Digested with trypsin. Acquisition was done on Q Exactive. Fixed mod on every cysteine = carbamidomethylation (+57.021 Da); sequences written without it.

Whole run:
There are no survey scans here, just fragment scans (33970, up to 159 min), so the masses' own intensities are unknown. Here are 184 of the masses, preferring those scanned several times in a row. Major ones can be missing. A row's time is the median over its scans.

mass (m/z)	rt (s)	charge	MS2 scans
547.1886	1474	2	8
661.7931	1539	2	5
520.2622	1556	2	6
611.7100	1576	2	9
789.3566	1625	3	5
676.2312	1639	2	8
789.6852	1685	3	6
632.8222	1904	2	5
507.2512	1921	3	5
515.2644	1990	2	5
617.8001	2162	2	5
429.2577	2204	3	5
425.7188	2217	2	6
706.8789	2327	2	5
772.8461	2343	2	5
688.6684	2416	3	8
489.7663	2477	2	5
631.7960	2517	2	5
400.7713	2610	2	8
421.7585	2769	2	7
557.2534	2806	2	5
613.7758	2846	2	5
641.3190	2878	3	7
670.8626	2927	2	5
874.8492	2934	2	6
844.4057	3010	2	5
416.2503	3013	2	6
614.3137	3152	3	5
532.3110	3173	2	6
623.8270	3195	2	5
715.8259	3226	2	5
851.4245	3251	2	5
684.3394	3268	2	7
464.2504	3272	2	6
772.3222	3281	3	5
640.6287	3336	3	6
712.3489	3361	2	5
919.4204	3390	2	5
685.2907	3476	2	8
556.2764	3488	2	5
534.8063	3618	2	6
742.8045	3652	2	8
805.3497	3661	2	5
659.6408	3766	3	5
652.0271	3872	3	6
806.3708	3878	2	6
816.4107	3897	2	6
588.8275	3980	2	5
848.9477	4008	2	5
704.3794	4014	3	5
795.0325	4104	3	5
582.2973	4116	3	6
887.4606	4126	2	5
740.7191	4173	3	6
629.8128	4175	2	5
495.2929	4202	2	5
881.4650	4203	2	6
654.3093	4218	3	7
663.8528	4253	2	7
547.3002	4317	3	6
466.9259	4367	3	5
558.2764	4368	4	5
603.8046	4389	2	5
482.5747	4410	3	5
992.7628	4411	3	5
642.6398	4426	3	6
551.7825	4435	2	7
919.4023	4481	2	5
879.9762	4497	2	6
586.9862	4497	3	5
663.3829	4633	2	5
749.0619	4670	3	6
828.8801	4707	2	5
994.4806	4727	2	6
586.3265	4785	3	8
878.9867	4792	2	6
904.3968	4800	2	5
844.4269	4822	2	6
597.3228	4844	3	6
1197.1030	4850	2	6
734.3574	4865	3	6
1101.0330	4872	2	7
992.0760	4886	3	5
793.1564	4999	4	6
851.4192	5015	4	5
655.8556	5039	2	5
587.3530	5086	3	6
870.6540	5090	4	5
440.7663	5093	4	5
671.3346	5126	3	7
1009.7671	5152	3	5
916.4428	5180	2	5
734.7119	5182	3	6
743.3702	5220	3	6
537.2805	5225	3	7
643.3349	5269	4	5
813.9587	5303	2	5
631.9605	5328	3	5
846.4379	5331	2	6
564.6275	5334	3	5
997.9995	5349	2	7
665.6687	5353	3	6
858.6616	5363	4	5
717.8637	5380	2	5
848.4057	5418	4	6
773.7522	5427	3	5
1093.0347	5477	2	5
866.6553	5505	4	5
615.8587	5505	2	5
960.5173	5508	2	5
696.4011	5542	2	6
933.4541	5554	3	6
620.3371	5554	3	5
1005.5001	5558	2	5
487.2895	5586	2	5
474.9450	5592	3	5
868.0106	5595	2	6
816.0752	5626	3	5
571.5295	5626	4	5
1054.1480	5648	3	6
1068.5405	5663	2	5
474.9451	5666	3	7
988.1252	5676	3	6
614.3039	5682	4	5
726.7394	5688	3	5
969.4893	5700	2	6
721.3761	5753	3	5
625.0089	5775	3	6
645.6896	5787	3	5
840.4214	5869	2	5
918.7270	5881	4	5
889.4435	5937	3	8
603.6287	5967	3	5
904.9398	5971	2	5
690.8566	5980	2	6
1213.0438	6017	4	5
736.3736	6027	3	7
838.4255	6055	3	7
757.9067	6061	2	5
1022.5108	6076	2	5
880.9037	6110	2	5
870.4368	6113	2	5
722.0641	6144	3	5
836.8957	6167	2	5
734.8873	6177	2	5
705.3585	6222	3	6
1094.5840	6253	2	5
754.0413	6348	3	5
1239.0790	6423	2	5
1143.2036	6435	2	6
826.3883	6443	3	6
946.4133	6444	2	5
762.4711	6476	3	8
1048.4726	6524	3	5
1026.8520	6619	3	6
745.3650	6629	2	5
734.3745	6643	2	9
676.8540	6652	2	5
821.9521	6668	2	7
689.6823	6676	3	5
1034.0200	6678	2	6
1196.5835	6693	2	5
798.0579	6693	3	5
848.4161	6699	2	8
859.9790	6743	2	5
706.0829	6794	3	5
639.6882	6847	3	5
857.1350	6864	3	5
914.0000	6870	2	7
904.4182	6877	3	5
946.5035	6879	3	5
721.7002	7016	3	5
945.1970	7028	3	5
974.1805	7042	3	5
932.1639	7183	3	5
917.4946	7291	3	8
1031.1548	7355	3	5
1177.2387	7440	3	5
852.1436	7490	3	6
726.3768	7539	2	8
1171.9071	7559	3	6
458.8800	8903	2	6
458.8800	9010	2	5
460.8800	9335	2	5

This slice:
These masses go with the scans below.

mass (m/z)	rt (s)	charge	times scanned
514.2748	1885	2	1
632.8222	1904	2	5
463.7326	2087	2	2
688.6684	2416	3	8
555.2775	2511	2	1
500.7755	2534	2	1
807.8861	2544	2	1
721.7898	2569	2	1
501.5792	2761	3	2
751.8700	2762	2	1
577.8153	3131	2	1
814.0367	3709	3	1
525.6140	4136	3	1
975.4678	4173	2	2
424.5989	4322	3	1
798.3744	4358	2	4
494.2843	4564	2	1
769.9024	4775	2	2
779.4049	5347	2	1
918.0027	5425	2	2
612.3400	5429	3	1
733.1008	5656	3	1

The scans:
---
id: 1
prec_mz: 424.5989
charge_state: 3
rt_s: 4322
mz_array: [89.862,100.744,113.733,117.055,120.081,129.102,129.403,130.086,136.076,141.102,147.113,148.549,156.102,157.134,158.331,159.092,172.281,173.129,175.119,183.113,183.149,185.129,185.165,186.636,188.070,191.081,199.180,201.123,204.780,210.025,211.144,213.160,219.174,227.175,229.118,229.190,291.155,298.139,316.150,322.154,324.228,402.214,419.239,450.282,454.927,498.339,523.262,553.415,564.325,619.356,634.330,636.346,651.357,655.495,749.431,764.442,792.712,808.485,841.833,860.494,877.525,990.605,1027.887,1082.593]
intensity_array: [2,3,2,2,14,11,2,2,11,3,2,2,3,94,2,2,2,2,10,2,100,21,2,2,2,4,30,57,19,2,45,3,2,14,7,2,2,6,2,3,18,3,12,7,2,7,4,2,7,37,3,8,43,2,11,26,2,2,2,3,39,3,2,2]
Peak identities:
| m/z | ion |
|---|---|
| 147.113 | y1 +K |
| 450.282 | y3 +FR |
| 564.325 | y4 +N |
| 651.357 | y5 +S |
| 764.442 | y6 +I |
| 877.525 | y7 +L |
| 990.605 | y8 +I |
| 185.129 | b2 +AL |
| 129.102 | y1-H2O |
| 130.086 | y1-NH3 |
| 634.330 | y5-NH3 |
| 860.494 | y7-NH3 |
| 157.134 | a2 |
| 324.228 | int LPI |
| 120.081 | imm(F) |
Best match: ALPILISNFRK
Match confidence: very high, 99%
Lower-ranked matches: none

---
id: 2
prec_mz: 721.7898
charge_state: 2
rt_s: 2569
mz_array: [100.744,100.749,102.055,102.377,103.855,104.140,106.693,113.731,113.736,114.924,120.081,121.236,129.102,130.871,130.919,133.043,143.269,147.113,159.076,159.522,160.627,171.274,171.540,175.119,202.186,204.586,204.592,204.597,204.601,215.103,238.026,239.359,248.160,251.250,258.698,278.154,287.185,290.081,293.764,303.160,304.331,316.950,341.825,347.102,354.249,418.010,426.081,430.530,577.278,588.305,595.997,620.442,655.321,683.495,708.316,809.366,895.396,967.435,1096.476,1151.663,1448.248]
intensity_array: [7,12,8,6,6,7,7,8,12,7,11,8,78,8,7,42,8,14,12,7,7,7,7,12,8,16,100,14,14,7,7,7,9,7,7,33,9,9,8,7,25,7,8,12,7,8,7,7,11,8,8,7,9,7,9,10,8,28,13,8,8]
Peak identities:
| m/z | ion |
|---|---|
| 175.119 | y1 +R |
| 577.278 | y4 +CEI |
| 708.316 | y5 +M |
| 809.366 | y6 +T |
| 967.435 | y8 +GT |
| 1096.476 | y9 +E |
| 347.102 | b3 +DAC |
| 159.076 | a2 |
| 102.055 | imm(E) |
| 133.043 | imm(C(cam)) |
Best match: DACEGTTMCEIR
Match confidence: high, 90%
Lower-ranked matches: none

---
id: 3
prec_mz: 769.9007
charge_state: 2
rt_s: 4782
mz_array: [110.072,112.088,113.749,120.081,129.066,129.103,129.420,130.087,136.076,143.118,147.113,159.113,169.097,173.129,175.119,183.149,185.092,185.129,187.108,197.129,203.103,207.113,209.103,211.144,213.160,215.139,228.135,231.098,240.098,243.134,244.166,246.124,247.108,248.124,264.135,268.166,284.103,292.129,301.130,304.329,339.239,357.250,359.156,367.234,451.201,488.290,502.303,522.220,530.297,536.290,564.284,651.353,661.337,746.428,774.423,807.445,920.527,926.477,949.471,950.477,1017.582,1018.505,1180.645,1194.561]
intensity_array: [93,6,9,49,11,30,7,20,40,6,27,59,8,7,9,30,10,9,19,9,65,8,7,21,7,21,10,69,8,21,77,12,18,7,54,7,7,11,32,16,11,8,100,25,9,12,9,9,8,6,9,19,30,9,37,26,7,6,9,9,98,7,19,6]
Peak identities:
| m/z | ion |
|---|---|
| 147.113 | y1 +K |
| 244.166 | y2 +P |
| 357.250 | y3 +L |
| 488.290 | y4 +M |
| 651.353 | y5 +Y |
| 807.445 | y7 +GV |
| 920.527 | y8 +I |
| 1017.582 | y9 +P |
| 1180.645 | y10 +Y |
| 231.098 | b2 +TE |
| 359.156 | b3 +Q |
| 522.220 | b4 +Y |
| 129.103 | y1-H2O |
| 130.087 | y1-NH3 |
| 339.239 | y3-H2O |
| 203.103 | a2 |
| 183.149 | int PI-CO |
| 211.144 | int PI |
| 264.135 | int QY-CO |
| 268.166 | int PIG |
| 292.129 | int QY |
| 367.234 | int PIGV |
| 451.201 | int GVYM |
| 530.297 | int PIGVY |
| 661.337 | int PIGVYM |
| 136.076 | imm(Y) |
Best match: TEQYPIGVYMLPK
Match confidence: very high, 99%
Lower-ranked matches: none

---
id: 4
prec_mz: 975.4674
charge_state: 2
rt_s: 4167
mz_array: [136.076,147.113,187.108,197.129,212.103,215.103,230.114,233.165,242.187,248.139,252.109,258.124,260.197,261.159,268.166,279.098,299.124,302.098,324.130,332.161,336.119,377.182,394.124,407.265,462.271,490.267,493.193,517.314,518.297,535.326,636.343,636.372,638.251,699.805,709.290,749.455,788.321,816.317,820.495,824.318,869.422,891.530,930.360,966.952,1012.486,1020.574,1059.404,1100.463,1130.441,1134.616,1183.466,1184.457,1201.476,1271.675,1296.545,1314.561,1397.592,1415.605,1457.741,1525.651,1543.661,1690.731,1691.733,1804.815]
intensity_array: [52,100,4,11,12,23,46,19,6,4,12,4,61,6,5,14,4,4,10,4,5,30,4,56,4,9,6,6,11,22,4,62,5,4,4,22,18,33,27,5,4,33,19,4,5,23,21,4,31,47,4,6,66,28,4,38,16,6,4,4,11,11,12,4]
Peak identities:
| m/z | ion |
|---|---|
| 147.113 | y1 +K |
| 260.197 | y2 +I |
| 407.265 | y3 +F |
| 535.326 | y4 +Q |
| 636.372 | y5 +T |
| 749.455 | y6 +I |
| 820.495 | y7 +A |
| 891.530 | y8 +A |
| 1020.574 | y9 +E |
| 1134.616 | y10 +N |
| 1271.675 | y11 +H |
| 636.343 | y11++ |
| 1457.741 | y13 +GE |
| 215.103 | b2 +VD |
| 493.193 | b4 +YD |
| 816.317 | b7 +GEH |
| 930.360 | b8 +N |
| 1059.404 | b9 +E |
| 1130.441 | b10 +A |
| 1201.476 | b11 +A |
| 1314.561 | b12 +I |
| 1415.605 | b13 +T |
| 1543.661 | b14 +Q |
| 1690.731 | b15 +F |
| 242.187 | y2-H2O |
| 517.314 | y4-H2O |
| 518.297 | y4-NH3 |
| 1183.466 | b11-H2O |
| 1184.457 | b11-NH3 |
| 1296.545 | b12-H2O |
| 1397.592 | b13-H2O |
| 1525.651 | b14-H2O |
| 187.108 | a2 |
| 788.321 | a7 |
| 966.952 | precursor-NH3++ |
| 212.103 | int TQ-H2O |
| 230.114 | int TQ |
| 233.165 | int FI-CO |
| 252.109 | int HN |
| 261.159 | int FI |
| 279.098 | int DY |
| 302.098 | int DGE |
| 324.130 | int GEH |
| 336.119 | int YDG |
| 377.182 | int TQF |
| 394.124 | int DYD |
| 490.267 | int ITQF |
| 136.076 | imm(Y) |
| 1691.733 | b15 isotope |
Best match: VDYDGEHNEAAITQFIK
Match confidence: very high, 99%
Lower-ranked matches: none

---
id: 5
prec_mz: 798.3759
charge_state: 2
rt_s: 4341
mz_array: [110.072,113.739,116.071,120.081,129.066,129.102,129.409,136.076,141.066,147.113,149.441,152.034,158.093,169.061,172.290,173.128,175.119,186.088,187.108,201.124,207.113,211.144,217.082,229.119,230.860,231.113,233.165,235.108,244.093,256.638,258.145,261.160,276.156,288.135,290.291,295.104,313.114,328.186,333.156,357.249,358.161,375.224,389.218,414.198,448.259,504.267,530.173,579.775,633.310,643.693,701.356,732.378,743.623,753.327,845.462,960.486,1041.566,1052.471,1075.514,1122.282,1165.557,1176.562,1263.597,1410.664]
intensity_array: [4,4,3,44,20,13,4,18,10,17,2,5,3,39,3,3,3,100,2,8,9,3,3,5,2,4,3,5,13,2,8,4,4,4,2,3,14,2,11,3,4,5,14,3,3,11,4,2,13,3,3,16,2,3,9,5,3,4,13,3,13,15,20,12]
Peak identities:
| m/z | ion |
|---|---|
| 147.113 | y1 +K |
| 276.156 | y2 +E |
| 375.224 | y3 +V |
| 504.267 | y4 +E |
| 633.310 | y5 +E |
| 732.378 | y6 +V |
| 845.462 | y7 +L |
| 960.486 | y8 +D |
| 1075.514 | y9 +D |
| 1176.562 | y10 +T |
| 1263.597 | y11 +S |
| 1410.664 | y12 +F |
| 186.088 | b2 +GQ |
| 333.156 | b3 +F |
| 129.102 | y1-H2O |
| 258.145 | y2-H2O |
| 579.775 | y10-H2O++ |
| 169.061 | b2-NH3 |
| 158.093 | a2 |
| 201.124 | int DL-CO |
| 207.113 | int FS-CO |
| 217.082 | int TD |
| 229.119 | int DL |
| 235.108 | int FS |
| 328.186 | int DLV |
| 358.161 | int VEE |
| 120.081 | imm(F) |
Best match: GQFSTDDLVEEVEK
Match confidence: very high, 99%
Lower-ranked matches: none

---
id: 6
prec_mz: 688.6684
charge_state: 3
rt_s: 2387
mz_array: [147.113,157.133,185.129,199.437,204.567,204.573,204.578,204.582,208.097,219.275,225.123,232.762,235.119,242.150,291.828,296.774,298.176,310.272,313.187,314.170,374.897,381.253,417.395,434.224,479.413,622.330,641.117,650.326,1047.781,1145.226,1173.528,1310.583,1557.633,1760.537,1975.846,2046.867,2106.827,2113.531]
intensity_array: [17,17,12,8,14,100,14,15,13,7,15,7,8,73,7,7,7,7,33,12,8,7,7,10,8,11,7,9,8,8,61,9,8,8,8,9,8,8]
Peak identities: -
Best match: none found

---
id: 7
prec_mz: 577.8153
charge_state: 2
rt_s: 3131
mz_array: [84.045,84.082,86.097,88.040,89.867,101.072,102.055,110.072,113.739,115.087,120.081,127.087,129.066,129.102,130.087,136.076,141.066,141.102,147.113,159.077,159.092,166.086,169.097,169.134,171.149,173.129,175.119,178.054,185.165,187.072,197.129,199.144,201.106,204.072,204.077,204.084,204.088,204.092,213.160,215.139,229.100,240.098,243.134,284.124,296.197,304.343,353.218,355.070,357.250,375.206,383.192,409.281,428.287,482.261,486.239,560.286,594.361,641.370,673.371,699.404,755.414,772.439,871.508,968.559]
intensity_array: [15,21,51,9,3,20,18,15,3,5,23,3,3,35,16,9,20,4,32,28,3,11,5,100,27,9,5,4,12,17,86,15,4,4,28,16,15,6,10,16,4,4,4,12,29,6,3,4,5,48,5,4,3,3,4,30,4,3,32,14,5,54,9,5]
Peak identities:
| m/z | ion |
|---|---|
| 147.113 | y1 +K |
| 375.206 | y3 +PM |
| 560.286 | y5 +GQ |
| 673.371 | y6 +L |
| 772.439 | y7 +V |
| 871.508 | y8 +V |
| 968.559 | y9 +P |
| 187.072 | b2 +GE |
| 284.124 | b3 +P |
| 383.192 | b4 +V |
| 482.261 | b5 +V |
| 129.102 | y1-H2O |
| 130.087 | y1-NH3 |
| 486.239 | y4-NH3 |
| 755.414 | y7-NH3 |
| 159.077 | a2 |
| 296.197 | int PVV |
| 409.281 | int PVVL |
| 594.361 | int PVVLGQ |
| 84.045 | imm(E-H2O) |
| 84.082 | imm(K-NH3) |
| 86.097 | imm(L/I) |
| 101.072 | imm(Q) |
| 102.055 | imm(E) |
Best match: GEPVVLGQPMK
Match confidence: very high, 99%
Lower-ranked matches: none

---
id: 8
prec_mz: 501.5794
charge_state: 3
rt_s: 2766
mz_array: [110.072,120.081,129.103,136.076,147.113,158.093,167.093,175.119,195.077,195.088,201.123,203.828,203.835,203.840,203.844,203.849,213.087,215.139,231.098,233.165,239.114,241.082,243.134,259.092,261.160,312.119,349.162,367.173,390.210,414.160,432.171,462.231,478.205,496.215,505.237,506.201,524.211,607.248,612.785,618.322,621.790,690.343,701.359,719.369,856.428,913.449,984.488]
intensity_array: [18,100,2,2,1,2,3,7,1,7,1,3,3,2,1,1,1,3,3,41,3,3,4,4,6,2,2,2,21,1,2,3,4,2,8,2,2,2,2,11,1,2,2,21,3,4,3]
Peak identities:
| m/z | ion |
|---|---|
| 175.119 | y1 +R |
| 505.237 | y5 |
| 618.322 | y6 +I |
| 719.369 | y7 +T |
| 856.428 | y8 +H |
| 913.449 | y9 +G |
| 984.488 | y10 +A |
| 621.790 | y12++ +EE |
| 261.160 | b2 +FL |
| 158.093 | y1-NH3 |
| 701.359 | y7-H2O |
| 612.785 | y12-H2O++ |
| 233.165 | a2 |
| 167.093 | int GH-CO |
| 195.088 | int GH |
| 215.139 | int TI |
| 231.098 | int EE-CO |
| 239.114 | int HT |
| 241.082 | int EE-H2O |
| 243.134 | int LE |
| 259.092 | int EE |
| 367.173 | int AGHT |
| 110.072 | imm(H) |
| 120.081 | imm(F) |
Best match: FLEEAGHTIDGGTR
Match confidence: very high, 99%
Lower-ranked matches: none

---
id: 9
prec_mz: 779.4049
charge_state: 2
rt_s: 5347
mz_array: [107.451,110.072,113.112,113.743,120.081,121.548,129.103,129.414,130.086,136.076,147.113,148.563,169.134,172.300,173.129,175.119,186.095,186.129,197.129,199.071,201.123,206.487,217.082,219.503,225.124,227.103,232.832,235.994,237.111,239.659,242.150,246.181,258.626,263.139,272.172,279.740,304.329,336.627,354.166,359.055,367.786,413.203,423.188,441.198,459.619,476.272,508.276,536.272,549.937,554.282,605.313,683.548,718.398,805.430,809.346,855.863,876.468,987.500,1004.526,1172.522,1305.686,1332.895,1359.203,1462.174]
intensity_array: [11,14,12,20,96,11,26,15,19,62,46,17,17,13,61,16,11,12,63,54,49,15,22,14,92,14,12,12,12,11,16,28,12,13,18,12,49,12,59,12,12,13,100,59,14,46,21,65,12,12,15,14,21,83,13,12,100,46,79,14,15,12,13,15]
Peak identities:
| m/z | ion |
|---|---|
| 147.113 | y1 +K |
| 246.181 | y2 +V |
| 476.272 | y4 +TE |
| 605.313 | y5 +E |
| 718.398 | y6 +L |
| 805.430 | y7 +S |
| 876.468 | y8 +A |
| 1004.526 | y9 +Q |
| 225.124 | b2 +[Gln->pyro-Glu]-QL |
| 354.166 | b3 +E |
| 441.198 | b4 +S |
| 554.282 | b5 +L |
| 129.103 | y1-H2O |
| 130.086 | y1-NH3 |
| 987.500 | y9-NH3 |
| 423.188 | b4-H2O |
| 536.272 | b5-H2O |
| 197.129 | a2 |
| 413.203 | a4 |
| 173.129 | int SL-CO |
| 199.071 | int ES-H2O |
| 201.123 | int SL |
| 217.082 | int ES |
| 242.150 | int LQ |
Best match: [Gln->pyro-Glu]-QLESLQASLETEVK
Match confidence: very high, 99%
Lower-ranked matches: none

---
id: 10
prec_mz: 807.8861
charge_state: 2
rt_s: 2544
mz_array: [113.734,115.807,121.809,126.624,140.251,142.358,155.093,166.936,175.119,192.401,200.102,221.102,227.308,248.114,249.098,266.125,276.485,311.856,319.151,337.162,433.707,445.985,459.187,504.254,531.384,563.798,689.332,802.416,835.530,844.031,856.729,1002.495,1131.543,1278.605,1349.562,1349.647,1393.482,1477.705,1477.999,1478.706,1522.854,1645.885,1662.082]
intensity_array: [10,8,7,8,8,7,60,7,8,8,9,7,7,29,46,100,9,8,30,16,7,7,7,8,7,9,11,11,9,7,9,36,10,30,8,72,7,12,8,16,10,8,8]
Peak identities:
| m/z | ion |
|---|---|
| 175.119 | y1 +R |
| 504.254 | y4 +NQS |
| 689.332 | y6 +NA |
| 802.416 | y7 +L |
| 1002.495 | y9 +AE |
| 1131.543 | y10 +E |
| 1278.605 | y11 +F |
| 1349.647 | y12 +A |
| 1477.705 | y13 +Q |
| 266.125 | b2 +HQ |
| 337.162 | b3 +A |
| 248.114 | b2-H2O |
| 249.098 | b2-NH3 |
| 319.151 | b3-H2O |
| 200.102 | int QA |
| 1478.706 | y13 isotope |
Best match: HQAFEAELNANQSR
Match confidence: very high, 99%
Lower-ranked matches: none

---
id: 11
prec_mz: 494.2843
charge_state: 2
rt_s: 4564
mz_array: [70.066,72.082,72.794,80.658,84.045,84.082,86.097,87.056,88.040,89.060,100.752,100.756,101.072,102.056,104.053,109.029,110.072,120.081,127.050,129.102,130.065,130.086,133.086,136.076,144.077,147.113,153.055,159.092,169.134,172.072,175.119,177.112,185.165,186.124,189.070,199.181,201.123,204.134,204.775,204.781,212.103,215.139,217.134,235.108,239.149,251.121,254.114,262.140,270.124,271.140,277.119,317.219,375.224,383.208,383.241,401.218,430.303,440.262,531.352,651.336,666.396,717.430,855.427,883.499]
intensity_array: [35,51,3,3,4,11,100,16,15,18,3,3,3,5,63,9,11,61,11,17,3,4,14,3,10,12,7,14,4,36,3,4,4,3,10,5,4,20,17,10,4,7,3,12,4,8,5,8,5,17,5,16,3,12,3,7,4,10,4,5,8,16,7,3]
Peak identities:
| m/z | ion |
|---|---|
| 147.113 | y1 +K |
| 204.134 | y2 +G |
| 317.219 | y3 +L |
| 430.303 | y4 +L |
| 531.352 | y5 +T |
| 717.430 | y6 +W |
| 172.072 | b2 +NG |
| 271.140 | b3 +V |
| 129.102 | y1-H2O |
| 130.086 | y1-NH3 |
| 186.124 | y2-H2O |
| 254.114 | b3-NH3 |
| 87.056 | a1 |
| 144.077 | a2 |
| 215.139 | int TL |
| 383.208 | int WTL-H2O |
| 401.218 | int WTL |
| 72.082 | imm(V) |
| 84.082 | imm(K-NH3) |
| 86.097 | imm(L/I) |
| 159.092 | imm(W) |
Best match: NGVWTLLGK
Match confidence: low, 50%
Lower-ranked matches: NGVWTLIGK, low, 50%
I/L variants: identical fragment masses.

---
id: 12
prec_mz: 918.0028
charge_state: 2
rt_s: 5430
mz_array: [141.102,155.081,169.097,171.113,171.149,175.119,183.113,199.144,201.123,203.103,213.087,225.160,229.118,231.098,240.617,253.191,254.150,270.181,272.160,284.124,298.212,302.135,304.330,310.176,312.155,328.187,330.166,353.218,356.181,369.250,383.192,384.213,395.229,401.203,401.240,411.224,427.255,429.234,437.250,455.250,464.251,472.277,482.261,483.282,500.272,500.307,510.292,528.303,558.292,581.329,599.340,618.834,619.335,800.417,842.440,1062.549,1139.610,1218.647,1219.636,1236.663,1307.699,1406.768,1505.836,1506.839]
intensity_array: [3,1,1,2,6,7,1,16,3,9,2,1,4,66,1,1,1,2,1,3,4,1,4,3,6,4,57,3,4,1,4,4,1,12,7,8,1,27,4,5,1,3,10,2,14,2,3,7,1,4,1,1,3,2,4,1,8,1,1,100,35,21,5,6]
Peak identities:
| m/z | ion |
|---|---|
| 175.119 | y1 +R |
| 437.250 | y3 +YV |
| 842.440 | y6 +YLE |
| 1139.610 | y9 +PTV |
| 1236.663 | y10 +P |
| 618.834 | y10++ |
| 1307.699 | y11 +A |
| 1406.768 | y12 +V |
| 1505.836 | y13 +V |
| 231.098 | b2 +TE |
| 330.166 | b3 +V |
| 429.234 | b4 +V |
| 528.303 | b5 +V |
| 599.340 | b6 +A |
| 1218.647 | y10-H2O |
| 1219.636 | y10-NH3 |
| 213.087 | b2-H2O |
| 312.155 | b3-H2O |
| 411.224 | b4-H2O |
| 510.292 | b5-H2O |
| 581.329 | b6-H2O |
| 203.103 | a2 |
| 401.240 | a4 |
| 500.307 | a5 |
| 141.102 | int AP-CO |
| 169.097 | int AP |
| 171.113 | int VA |
| 171.149 | int VV-CO |
| 183.113 | int TV-H2O |
| 199.144 | int VV |
| 201.123 | int TV |
| 229.118 | int EV |
| 270.181 | int VVA |
| 298.212 | int VVV |
| 310.176 | int EVV-H2O |
| 328.187 | int EVV |
| 369.250 | int VVVA |
| 395.229 | int PPTV |
| 427.255 | int EVVV |
| 558.292 | int PPTVY |
| 1506.839 | y13 isotope |
Best match: TEVVVAPPTVYLEYVR
Match confidence: very high, 99%
Lower-ranked matches: none

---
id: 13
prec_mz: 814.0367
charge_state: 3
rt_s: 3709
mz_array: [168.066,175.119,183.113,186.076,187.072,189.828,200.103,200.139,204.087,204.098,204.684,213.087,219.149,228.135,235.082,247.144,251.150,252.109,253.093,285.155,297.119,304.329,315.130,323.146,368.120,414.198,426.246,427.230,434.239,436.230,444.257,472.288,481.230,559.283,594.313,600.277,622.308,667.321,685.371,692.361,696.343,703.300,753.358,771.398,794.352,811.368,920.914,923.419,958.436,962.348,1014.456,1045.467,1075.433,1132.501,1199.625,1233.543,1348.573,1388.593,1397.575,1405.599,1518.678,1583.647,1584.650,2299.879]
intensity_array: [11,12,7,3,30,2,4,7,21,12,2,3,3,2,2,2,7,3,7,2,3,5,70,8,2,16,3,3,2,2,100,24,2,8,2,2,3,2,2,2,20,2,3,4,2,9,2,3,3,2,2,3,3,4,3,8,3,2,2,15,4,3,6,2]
Peak identities:
| m/z | ion |
|---|---|
| 175.119 | y1 +R |
| 444.257 | y4 +PTA |
| 559.283 | y5 +D |
| 696.343 | y6 +H |
| 811.368 | y7 +D |
| 958.436 | y8 +F |
| 1045.467 | y9 +S |
| 1132.501 | y10 +S |
| 1233.543 | y11 +T |
| 1348.573 | y12 +D |
| 1405.599 | y13 +G |
| 703.300 | y13++ |
| 1518.678 | y14 +L |
| 920.914 | y17++ +ANH |
| 187.072 | b2 +DA |
| 315.130 | b3 +Q |
| 414.198 | b4 +V |
| 600.277 | b5 +W |
| 426.246 | y4-H2O |
| 427.230 | y4-NH3 |
| 297.119 | b3-H2O |
| 200.103 | int AQ |
| 200.139 | int QV-CO |
| 213.087 | int DP |
| 228.135 | int QV |
| 251.150 | int HL |
| 252.109 | int NH |
| 253.093 | int DH |
| 323.146 | int ANH |
| 368.120 | int DHD |
| 436.230 | int ANHL |
Best match: DAQVWANHLGDTSSFDHDPTAR
Match confidence: moderate, 75%
Lower-ranked matches: none of these, very low, 25%

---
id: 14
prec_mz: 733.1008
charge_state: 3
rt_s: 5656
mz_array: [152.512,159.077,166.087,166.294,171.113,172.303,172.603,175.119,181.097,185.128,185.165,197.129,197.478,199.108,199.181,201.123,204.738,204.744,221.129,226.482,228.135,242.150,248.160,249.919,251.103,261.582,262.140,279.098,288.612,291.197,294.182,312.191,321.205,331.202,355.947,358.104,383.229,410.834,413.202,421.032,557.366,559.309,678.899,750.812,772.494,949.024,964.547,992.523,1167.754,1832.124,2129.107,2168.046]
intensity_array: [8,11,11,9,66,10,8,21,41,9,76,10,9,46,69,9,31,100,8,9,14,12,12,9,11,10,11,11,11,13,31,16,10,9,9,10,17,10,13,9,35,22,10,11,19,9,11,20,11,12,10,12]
Peak identities: -
Best match: unassigned

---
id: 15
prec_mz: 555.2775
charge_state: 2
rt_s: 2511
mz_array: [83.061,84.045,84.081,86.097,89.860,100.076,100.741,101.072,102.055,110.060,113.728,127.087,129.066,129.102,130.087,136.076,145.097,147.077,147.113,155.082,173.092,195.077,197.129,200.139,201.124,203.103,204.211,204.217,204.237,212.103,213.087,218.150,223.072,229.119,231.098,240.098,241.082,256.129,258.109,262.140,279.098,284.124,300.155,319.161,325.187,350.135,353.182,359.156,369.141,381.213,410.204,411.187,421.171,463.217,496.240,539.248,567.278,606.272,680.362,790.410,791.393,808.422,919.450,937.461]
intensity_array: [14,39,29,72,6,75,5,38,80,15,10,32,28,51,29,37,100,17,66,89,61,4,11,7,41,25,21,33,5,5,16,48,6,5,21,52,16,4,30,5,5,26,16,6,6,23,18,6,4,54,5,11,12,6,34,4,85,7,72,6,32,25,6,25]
Peak identities:
| m/z | ion |
|---|---|
| 147.113 | y1 +K |
| 218.150 | y2 +A |
| 381.213 | y3 +Y |
| 496.240 | y4 +D |
| 567.278 | y5 +A |
| 680.362 | y6 +L |
| 808.422 | y7 +Q |
| 937.461 | y8 +E |
| 173.092 | b2 +AT |
| 129.102 | y1-H2O |
| 130.087 | y1-NH3 |
| 200.139 | y2-H2O |
| 201.124 | y2-NH3 |
| 790.410 | y7-H2O |
| 791.393 | y7-NH3 |
| 919.450 | y8-H2O |
| 155.082 | b2-H2O |
| 284.124 | b3-H2O |
| 145.097 | a2 |
| 203.103 | int TE-CO |
| 213.087 | int TE-H2O |
| 231.098 | int TE |
| 240.098 | int EQ-H2O |
| 258.109 | int EQ |
| 279.098 | int DY |
| 300.155 | int LAD |
| 350.135 | int ADY |
| 359.156 | int TEQ |
| 421.171 | int ADYA |
| 463.217 | int LADY |
| 84.045 | imm(E-H2O) |
| 84.081 | imm(K-NH3) |
| 86.097 | imm(L/I) |
| 101.072 | imm(Q) |
| 102.055 | imm(E) |
| 136.076 | imm(Y) |
Best match: ATEQLADYAK
Match confidence: very high, 99%
Lower-ranked matches: none

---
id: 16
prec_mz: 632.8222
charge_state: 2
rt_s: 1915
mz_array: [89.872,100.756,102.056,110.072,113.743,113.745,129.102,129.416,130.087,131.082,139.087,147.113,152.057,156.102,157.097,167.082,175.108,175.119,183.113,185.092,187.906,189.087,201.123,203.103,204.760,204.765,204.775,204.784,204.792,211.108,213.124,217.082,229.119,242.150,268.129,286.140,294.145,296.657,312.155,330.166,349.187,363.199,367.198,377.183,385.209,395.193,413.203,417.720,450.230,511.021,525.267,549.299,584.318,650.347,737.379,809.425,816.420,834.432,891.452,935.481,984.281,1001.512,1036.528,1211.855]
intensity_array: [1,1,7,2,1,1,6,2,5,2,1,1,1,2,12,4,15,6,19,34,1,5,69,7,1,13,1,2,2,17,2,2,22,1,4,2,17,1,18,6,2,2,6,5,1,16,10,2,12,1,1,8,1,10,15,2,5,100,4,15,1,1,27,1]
Peak identities:
| m/z | ion |
|---|---|
| 175.119 | y1 +R |
| 363.199 | y3 +ST |
| 450.230 | y4 +S |
| 549.299 | y5 +V |
| 650.347 | y6 +T |
| 737.379 | y7 +S |
| 834.432 | y8 +P |
| 417.720 | y8++ |
| 935.481 | y9 +T |
| 1036.528 | y10 +T |
| 229.119 | b2 +EV |
| 330.166 | b3 +T |
| 816.420 | y8-H2O |
| 211.108 | b2-H2O |
| 312.155 | b3-H2O |
| 413.203 | b4-H2O |
| 102.056 | a1 |
| 201.123 | a2 |
| 157.097 | int PS-CO |
| 167.082 | int PS-H2O |
| 175.108 | int TT-CO |
| 185.092 | int PS |
| 189.087 | int ST |
| 203.103 | int TT |
| 268.129 | int TPS-H2O |
| 286.140 | int TPS |
| 385.209 | int PSTV |
Best match: EVTTPSTVSSTR
Match confidence: very high, 99%
Lower-ranked matches: none

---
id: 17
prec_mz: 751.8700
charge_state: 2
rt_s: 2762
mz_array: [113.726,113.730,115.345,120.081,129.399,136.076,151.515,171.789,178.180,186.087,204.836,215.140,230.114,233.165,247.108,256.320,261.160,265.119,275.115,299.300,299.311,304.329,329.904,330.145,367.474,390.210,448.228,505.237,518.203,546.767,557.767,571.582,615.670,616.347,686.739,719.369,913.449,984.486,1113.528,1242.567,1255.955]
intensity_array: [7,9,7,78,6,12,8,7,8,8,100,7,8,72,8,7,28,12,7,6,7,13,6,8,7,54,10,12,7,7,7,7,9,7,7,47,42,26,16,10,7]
Same neutral mass as scan 8, at another charge and at about the same time. Recurring here: scan 8's b2, y5, y7, y9 and y10.
Peak identities:
| m/z | ion |
|---|---|
| 505.237 | y5 |
| 719.369 | y7 +TI |
| 913.449 | y9 +GH |
| 984.486 | y10 +A |
| 1242.567 | y12 +EE |
| 261.160 | b2 +FL |
| 1113.528 | b10 |
| 448.228 | y9-H2O++ |
| 233.165 | a2 |
| 215.140 | int TI |
| 120.081 | imm(F) |
Best match: FLEEAGHTIDGGTR
Match confidence: high, 90%
Lower-ranked matches: none

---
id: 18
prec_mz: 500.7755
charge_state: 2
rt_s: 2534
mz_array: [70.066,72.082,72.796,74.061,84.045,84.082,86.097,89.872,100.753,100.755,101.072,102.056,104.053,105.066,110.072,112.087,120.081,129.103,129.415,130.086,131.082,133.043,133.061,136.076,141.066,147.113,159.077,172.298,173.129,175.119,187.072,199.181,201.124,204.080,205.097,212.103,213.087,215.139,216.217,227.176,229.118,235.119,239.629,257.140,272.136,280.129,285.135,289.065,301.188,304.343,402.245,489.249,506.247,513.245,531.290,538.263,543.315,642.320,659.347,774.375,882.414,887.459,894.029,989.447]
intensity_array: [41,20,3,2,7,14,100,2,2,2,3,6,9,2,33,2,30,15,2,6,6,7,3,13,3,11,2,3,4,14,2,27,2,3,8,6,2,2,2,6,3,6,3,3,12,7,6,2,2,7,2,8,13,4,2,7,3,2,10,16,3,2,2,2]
Peak identities:
| m/z | ion |
|---|---|
| 175.119 | y1 +R |
| 402.245 | y3 +IN |
| 531.290 | y4 +E |
| 659.347 | y5 +Q |
| 774.375 | y6 +D |
| 887.459 | y7 +L |
| 227.176 | b2 +LL |
| 272.136 | y2-NH3 |
| 257.140 | y4-H2O++ |
| 642.320 | y5-NH3 |
| 199.181 | a2 |
| 84.045 | imm(E-H2O) |
| 86.097 | imm(L/I) |
| 101.072 | imm(Q) |
| 102.056 | imm(E) |
| 112.087 | imm(R-NH3) |
Best match: LLDQEINR
Match confidence: very high, 99%
Lower-ranked matches: none

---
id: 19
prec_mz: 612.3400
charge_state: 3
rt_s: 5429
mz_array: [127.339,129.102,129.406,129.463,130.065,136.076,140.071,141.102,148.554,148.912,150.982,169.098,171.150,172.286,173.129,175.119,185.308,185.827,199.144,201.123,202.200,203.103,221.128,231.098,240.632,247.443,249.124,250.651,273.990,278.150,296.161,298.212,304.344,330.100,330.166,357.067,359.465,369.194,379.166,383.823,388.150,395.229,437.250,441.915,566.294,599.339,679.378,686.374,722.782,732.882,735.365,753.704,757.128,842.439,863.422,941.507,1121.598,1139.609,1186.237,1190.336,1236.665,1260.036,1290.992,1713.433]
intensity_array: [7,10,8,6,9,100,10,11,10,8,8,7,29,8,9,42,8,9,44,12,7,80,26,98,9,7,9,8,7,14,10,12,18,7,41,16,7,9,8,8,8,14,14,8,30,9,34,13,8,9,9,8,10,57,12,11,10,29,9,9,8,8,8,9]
The same neutral mass as scan 12, in a different charge state and at about the same time. The peaks in common include scan 12's b2, b3, b6, y1, y3, y6, y9 and y10.
Peak identities:
| m/z | ion |
|---|---|
| 175.119 | y1 +R |
| 437.250 | y3 +YV |
| 566.294 | y4 +E |
| 679.378 | y5 +L |
| 842.439 | y6 +Y |
| 941.507 | y7 +V |
| 1139.609 | y9 +PT |
| 1236.665 | y10 +P |
| 231.098 | b2 +TE |
| 330.166 | b3 +V |
| 599.339 | b6 +VVA |
| 1121.598 | y9-H2O |
| 203.103 | a2 |
| 141.102 | int AP-CO |
| 169.098 | int AP |
| 171.150 | int VV-CO |
| 173.129 | int TV-CO |
| 199.144 | int VV |
| 201.123 | int TV |
| 278.150 | int PPT-H2O |
| 296.161 | int PPT |
| 298.212 | int VVV |
| 395.229 | int PPTV |
| 136.076 | imm(Y) |
Best match: TEVVVAPPTVYLEYVR
Match confidence: very high, 99%
Lower-ranked matches: none

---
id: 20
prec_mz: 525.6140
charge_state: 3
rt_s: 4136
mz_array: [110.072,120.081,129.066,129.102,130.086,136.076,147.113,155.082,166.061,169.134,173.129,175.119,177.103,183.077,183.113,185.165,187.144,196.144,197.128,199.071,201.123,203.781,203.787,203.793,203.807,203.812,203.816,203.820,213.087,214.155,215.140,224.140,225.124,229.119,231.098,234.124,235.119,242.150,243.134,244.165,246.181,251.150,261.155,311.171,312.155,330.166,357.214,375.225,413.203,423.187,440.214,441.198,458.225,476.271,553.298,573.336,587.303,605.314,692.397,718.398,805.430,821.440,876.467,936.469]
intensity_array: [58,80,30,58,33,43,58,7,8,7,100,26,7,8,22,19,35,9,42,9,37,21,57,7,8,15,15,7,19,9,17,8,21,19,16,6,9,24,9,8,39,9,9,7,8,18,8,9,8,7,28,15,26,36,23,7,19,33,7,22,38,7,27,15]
Relative to scan 9, the neutral mass is about 17.02 Da heavier. Recurring here: scan 9's y1, y2, y4, y5, y6, y7 and y8. Moved by the same mass: that scan's b2 to 242.150, b4 to 458.225.
Peak identities:
| m/z | ion |
|---|---|
| 147.113 | y1 +K |
| 246.181 | y2 +V |
| 375.225 | y3 +E |
| 476.271 | y4 +T |
| 605.314 | y5 +E |
| 718.398 | y6 +L |
| 805.430 | y7 +S |
| 876.467 | y8 +A |
| 242.150 | b2 +QL |
| 458.225 | b4 +ES |
| 129.102 | y1-H2O |
| 130.086 | y1-NH3 |
| 357.214 | y3-H2O |
| 587.303 | y5-H2O |
| 224.140 | b2-H2O |
| 225.124 | b2-NH3 |
| 440.214 | b4-H2O |
| 441.198 | b4-NH3 |
| 553.298 | b5-H2O |
| 214.155 | a2 |
| 312.155 | int LES-H2O |
| 330.166 | int LES |
Best match: QLESLQASLETEVK
Match confidence: very high, 98%
Lower-ranked matches: none

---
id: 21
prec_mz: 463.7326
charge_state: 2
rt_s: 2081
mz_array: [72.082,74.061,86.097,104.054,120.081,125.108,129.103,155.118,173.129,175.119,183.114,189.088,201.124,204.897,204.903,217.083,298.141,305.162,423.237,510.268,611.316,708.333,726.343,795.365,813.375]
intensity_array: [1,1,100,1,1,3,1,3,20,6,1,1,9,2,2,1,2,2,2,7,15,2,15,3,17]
Peak identities:
| m/z | ion |
|---|---|
| 175.119 | y1 +R |
| 423.237 | y3 +TF |
| 510.268 | y4 +S |
| 611.316 | y5 +T |
| 726.343 | y6 +D |
| 813.375 | y7 +S |
| 201.124 | b2 +LS |
| 305.162 | y2-NH3 |
| 708.333 | y6-H2O |
| 795.365 | y7-H2O |
| 183.114 | b2-H2O |
| 298.141 | b3-H2O |
| 173.129 | a2 |
| 189.088 | int TS |
| 217.083 | int DT |
| 74.061 | imm(T) |
| 86.097 | imm(L/I) |
| 120.081 | imm(F) |
Best match: LSDTSTFR
Match confidence: very high, 99%
Lower-ranked matches: none

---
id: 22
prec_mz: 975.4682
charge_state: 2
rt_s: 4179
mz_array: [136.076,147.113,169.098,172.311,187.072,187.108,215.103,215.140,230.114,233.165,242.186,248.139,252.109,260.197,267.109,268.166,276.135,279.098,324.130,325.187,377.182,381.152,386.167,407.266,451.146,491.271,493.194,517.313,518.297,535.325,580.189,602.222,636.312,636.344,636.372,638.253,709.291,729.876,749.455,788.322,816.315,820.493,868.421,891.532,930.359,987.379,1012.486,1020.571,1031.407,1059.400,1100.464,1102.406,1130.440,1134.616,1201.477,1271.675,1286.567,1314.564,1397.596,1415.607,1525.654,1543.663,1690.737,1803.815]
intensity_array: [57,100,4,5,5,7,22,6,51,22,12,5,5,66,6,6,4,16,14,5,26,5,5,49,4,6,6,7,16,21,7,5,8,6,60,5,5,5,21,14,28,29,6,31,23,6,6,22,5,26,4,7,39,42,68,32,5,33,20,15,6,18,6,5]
Same precursor as scan 4 and at about the same time. Recurring here: that scan's y5, y6, y7, y8, y9, y10, y11 and y11++.
Peak identities:
| m/z | ion |
|---|---|
| 147.113 | y1 +K |
| 260.197 | y2 +I |
| 407.266 | y3 +F |
| 535.325 | y4 +Q |
| 636.372 | y5 +T |
| 749.455 | y6 +I |
| 820.493 | y7 +A |
| 891.532 | y8 +A |
| 1020.571 | y9 +E |
| 1134.616 | y10 +N |
| 1271.675 | y11 +H |
| 636.344 | y11++ |
| 868.421 | y15++ |
| 215.103 | b2 +VD |
| 493.194 | b4 +YD |
| 816.315 | b7 +GEH |
| 930.359 | b8 +N |
| 1059.400 | b9 +E |
| 1130.440 | b10 +A |
| 1201.477 | b11 +A |
| 1314.564 | b12 +I |
| 1415.607 | b13 +T |
| 1543.663 | b14 +Q |
| 1690.737 | b15 +F |
| 1803.815 | b16 +I |
| 242.186 | y2-H2O |
| 517.313 | y4-H2O |
| 518.297 | y4-NH3 |
| 1397.596 | b13-H2O |
| 1525.654 | b14-H2O |
| 187.108 | a2 |
| 788.322 | a7 |
| 1031.407 | a9 |
| 1286.567 | a12 |
| 187.072 | int GE |
| 215.140 | int IT |
| 230.114 | int TQ |
| 248.139 | int QF-CO |
| 252.109 | int HN |
| 267.109 | int EH |
| 276.135 | int QF |
| 279.098 | int DY |
| 324.130 | int GEH |
| 377.182 | int TQF |
| 381.152 | int EHN |
| 386.167 | int NEAA |
| 451.146 | int DYDG |
| 136.076 | imm(Y) |
Best match: VDYDGEHNEAAITQFIK
Match confidence: very high, 99%
Lower-ranked matches: none

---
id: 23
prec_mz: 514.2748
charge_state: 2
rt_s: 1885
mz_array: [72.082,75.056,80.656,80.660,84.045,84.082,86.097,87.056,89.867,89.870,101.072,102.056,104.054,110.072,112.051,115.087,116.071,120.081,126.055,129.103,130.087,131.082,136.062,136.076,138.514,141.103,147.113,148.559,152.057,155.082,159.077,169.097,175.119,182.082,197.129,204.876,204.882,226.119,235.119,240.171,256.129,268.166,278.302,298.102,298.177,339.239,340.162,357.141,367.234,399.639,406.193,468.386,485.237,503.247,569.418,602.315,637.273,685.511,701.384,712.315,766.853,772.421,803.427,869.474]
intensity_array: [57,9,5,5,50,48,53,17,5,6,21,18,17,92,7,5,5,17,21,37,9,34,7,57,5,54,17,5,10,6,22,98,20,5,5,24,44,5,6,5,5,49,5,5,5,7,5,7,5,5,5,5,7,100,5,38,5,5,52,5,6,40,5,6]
Peak identities:
| m/z | ion |
|---|---|
| 147.113 | y1 +K |
| 406.193 | y4 +SGD |
| 503.247 | y5 +P |
| 602.315 | y6 +V |
| 701.384 | y7 +V |
| 772.421 | y8 +A |
| 869.474 | y9 +P |
| 159.077 | b2 +SA |
| 256.129 | b3 +P |
| 129.103 | y1-H2O |
| 130.087 | y1-NH3 |
| 485.237 | y5-H2O |
| 131.082 | a2 |
| 268.166 | int PAV |
| 357.141 | int PSGD |
| 367.234 | int PAVV |
| 72.082 | imm(V) |
| 84.082 | imm(K-NH3) |
Best match: SAPAVVPSGDK
Match confidence: very high, 99%
Lower-ranked matches: none

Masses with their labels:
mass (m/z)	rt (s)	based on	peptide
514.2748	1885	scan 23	SAPAVVPSGDK
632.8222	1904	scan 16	EVTTPSTVSSTR
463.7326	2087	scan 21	LSDTSTFR
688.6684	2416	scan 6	not assigned
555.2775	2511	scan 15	ATEQLADYAK
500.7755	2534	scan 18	LLDQEINR
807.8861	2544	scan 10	HQAFEAELNANQSR
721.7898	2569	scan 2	DACEGTTMCEIR
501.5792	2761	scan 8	FLEEAGHTIDGGTR
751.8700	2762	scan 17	FLEEAGHTIDGGTR
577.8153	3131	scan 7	GEPVVLGQPMK
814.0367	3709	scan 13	DAQVWANHLGDTSSFDHDPTAR (uncertain)
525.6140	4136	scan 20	QLESLQASLETEVK
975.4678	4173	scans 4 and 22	VDYDGEHNEAAITQFIK
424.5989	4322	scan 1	ALPILISNFRK
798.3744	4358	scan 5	GQFSTDDLVEEVEK
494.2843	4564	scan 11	NGVWTLLGK (I or L uncertain)
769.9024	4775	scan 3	TEQYPIGVYMLPK
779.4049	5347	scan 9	[Gln->pyro-Glu]-QLESLQASLETEVK
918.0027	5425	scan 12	TEVVVAPPTVYLEYVR
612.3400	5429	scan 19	TEVVVAPPTVYLEYVR
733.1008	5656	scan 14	not assigned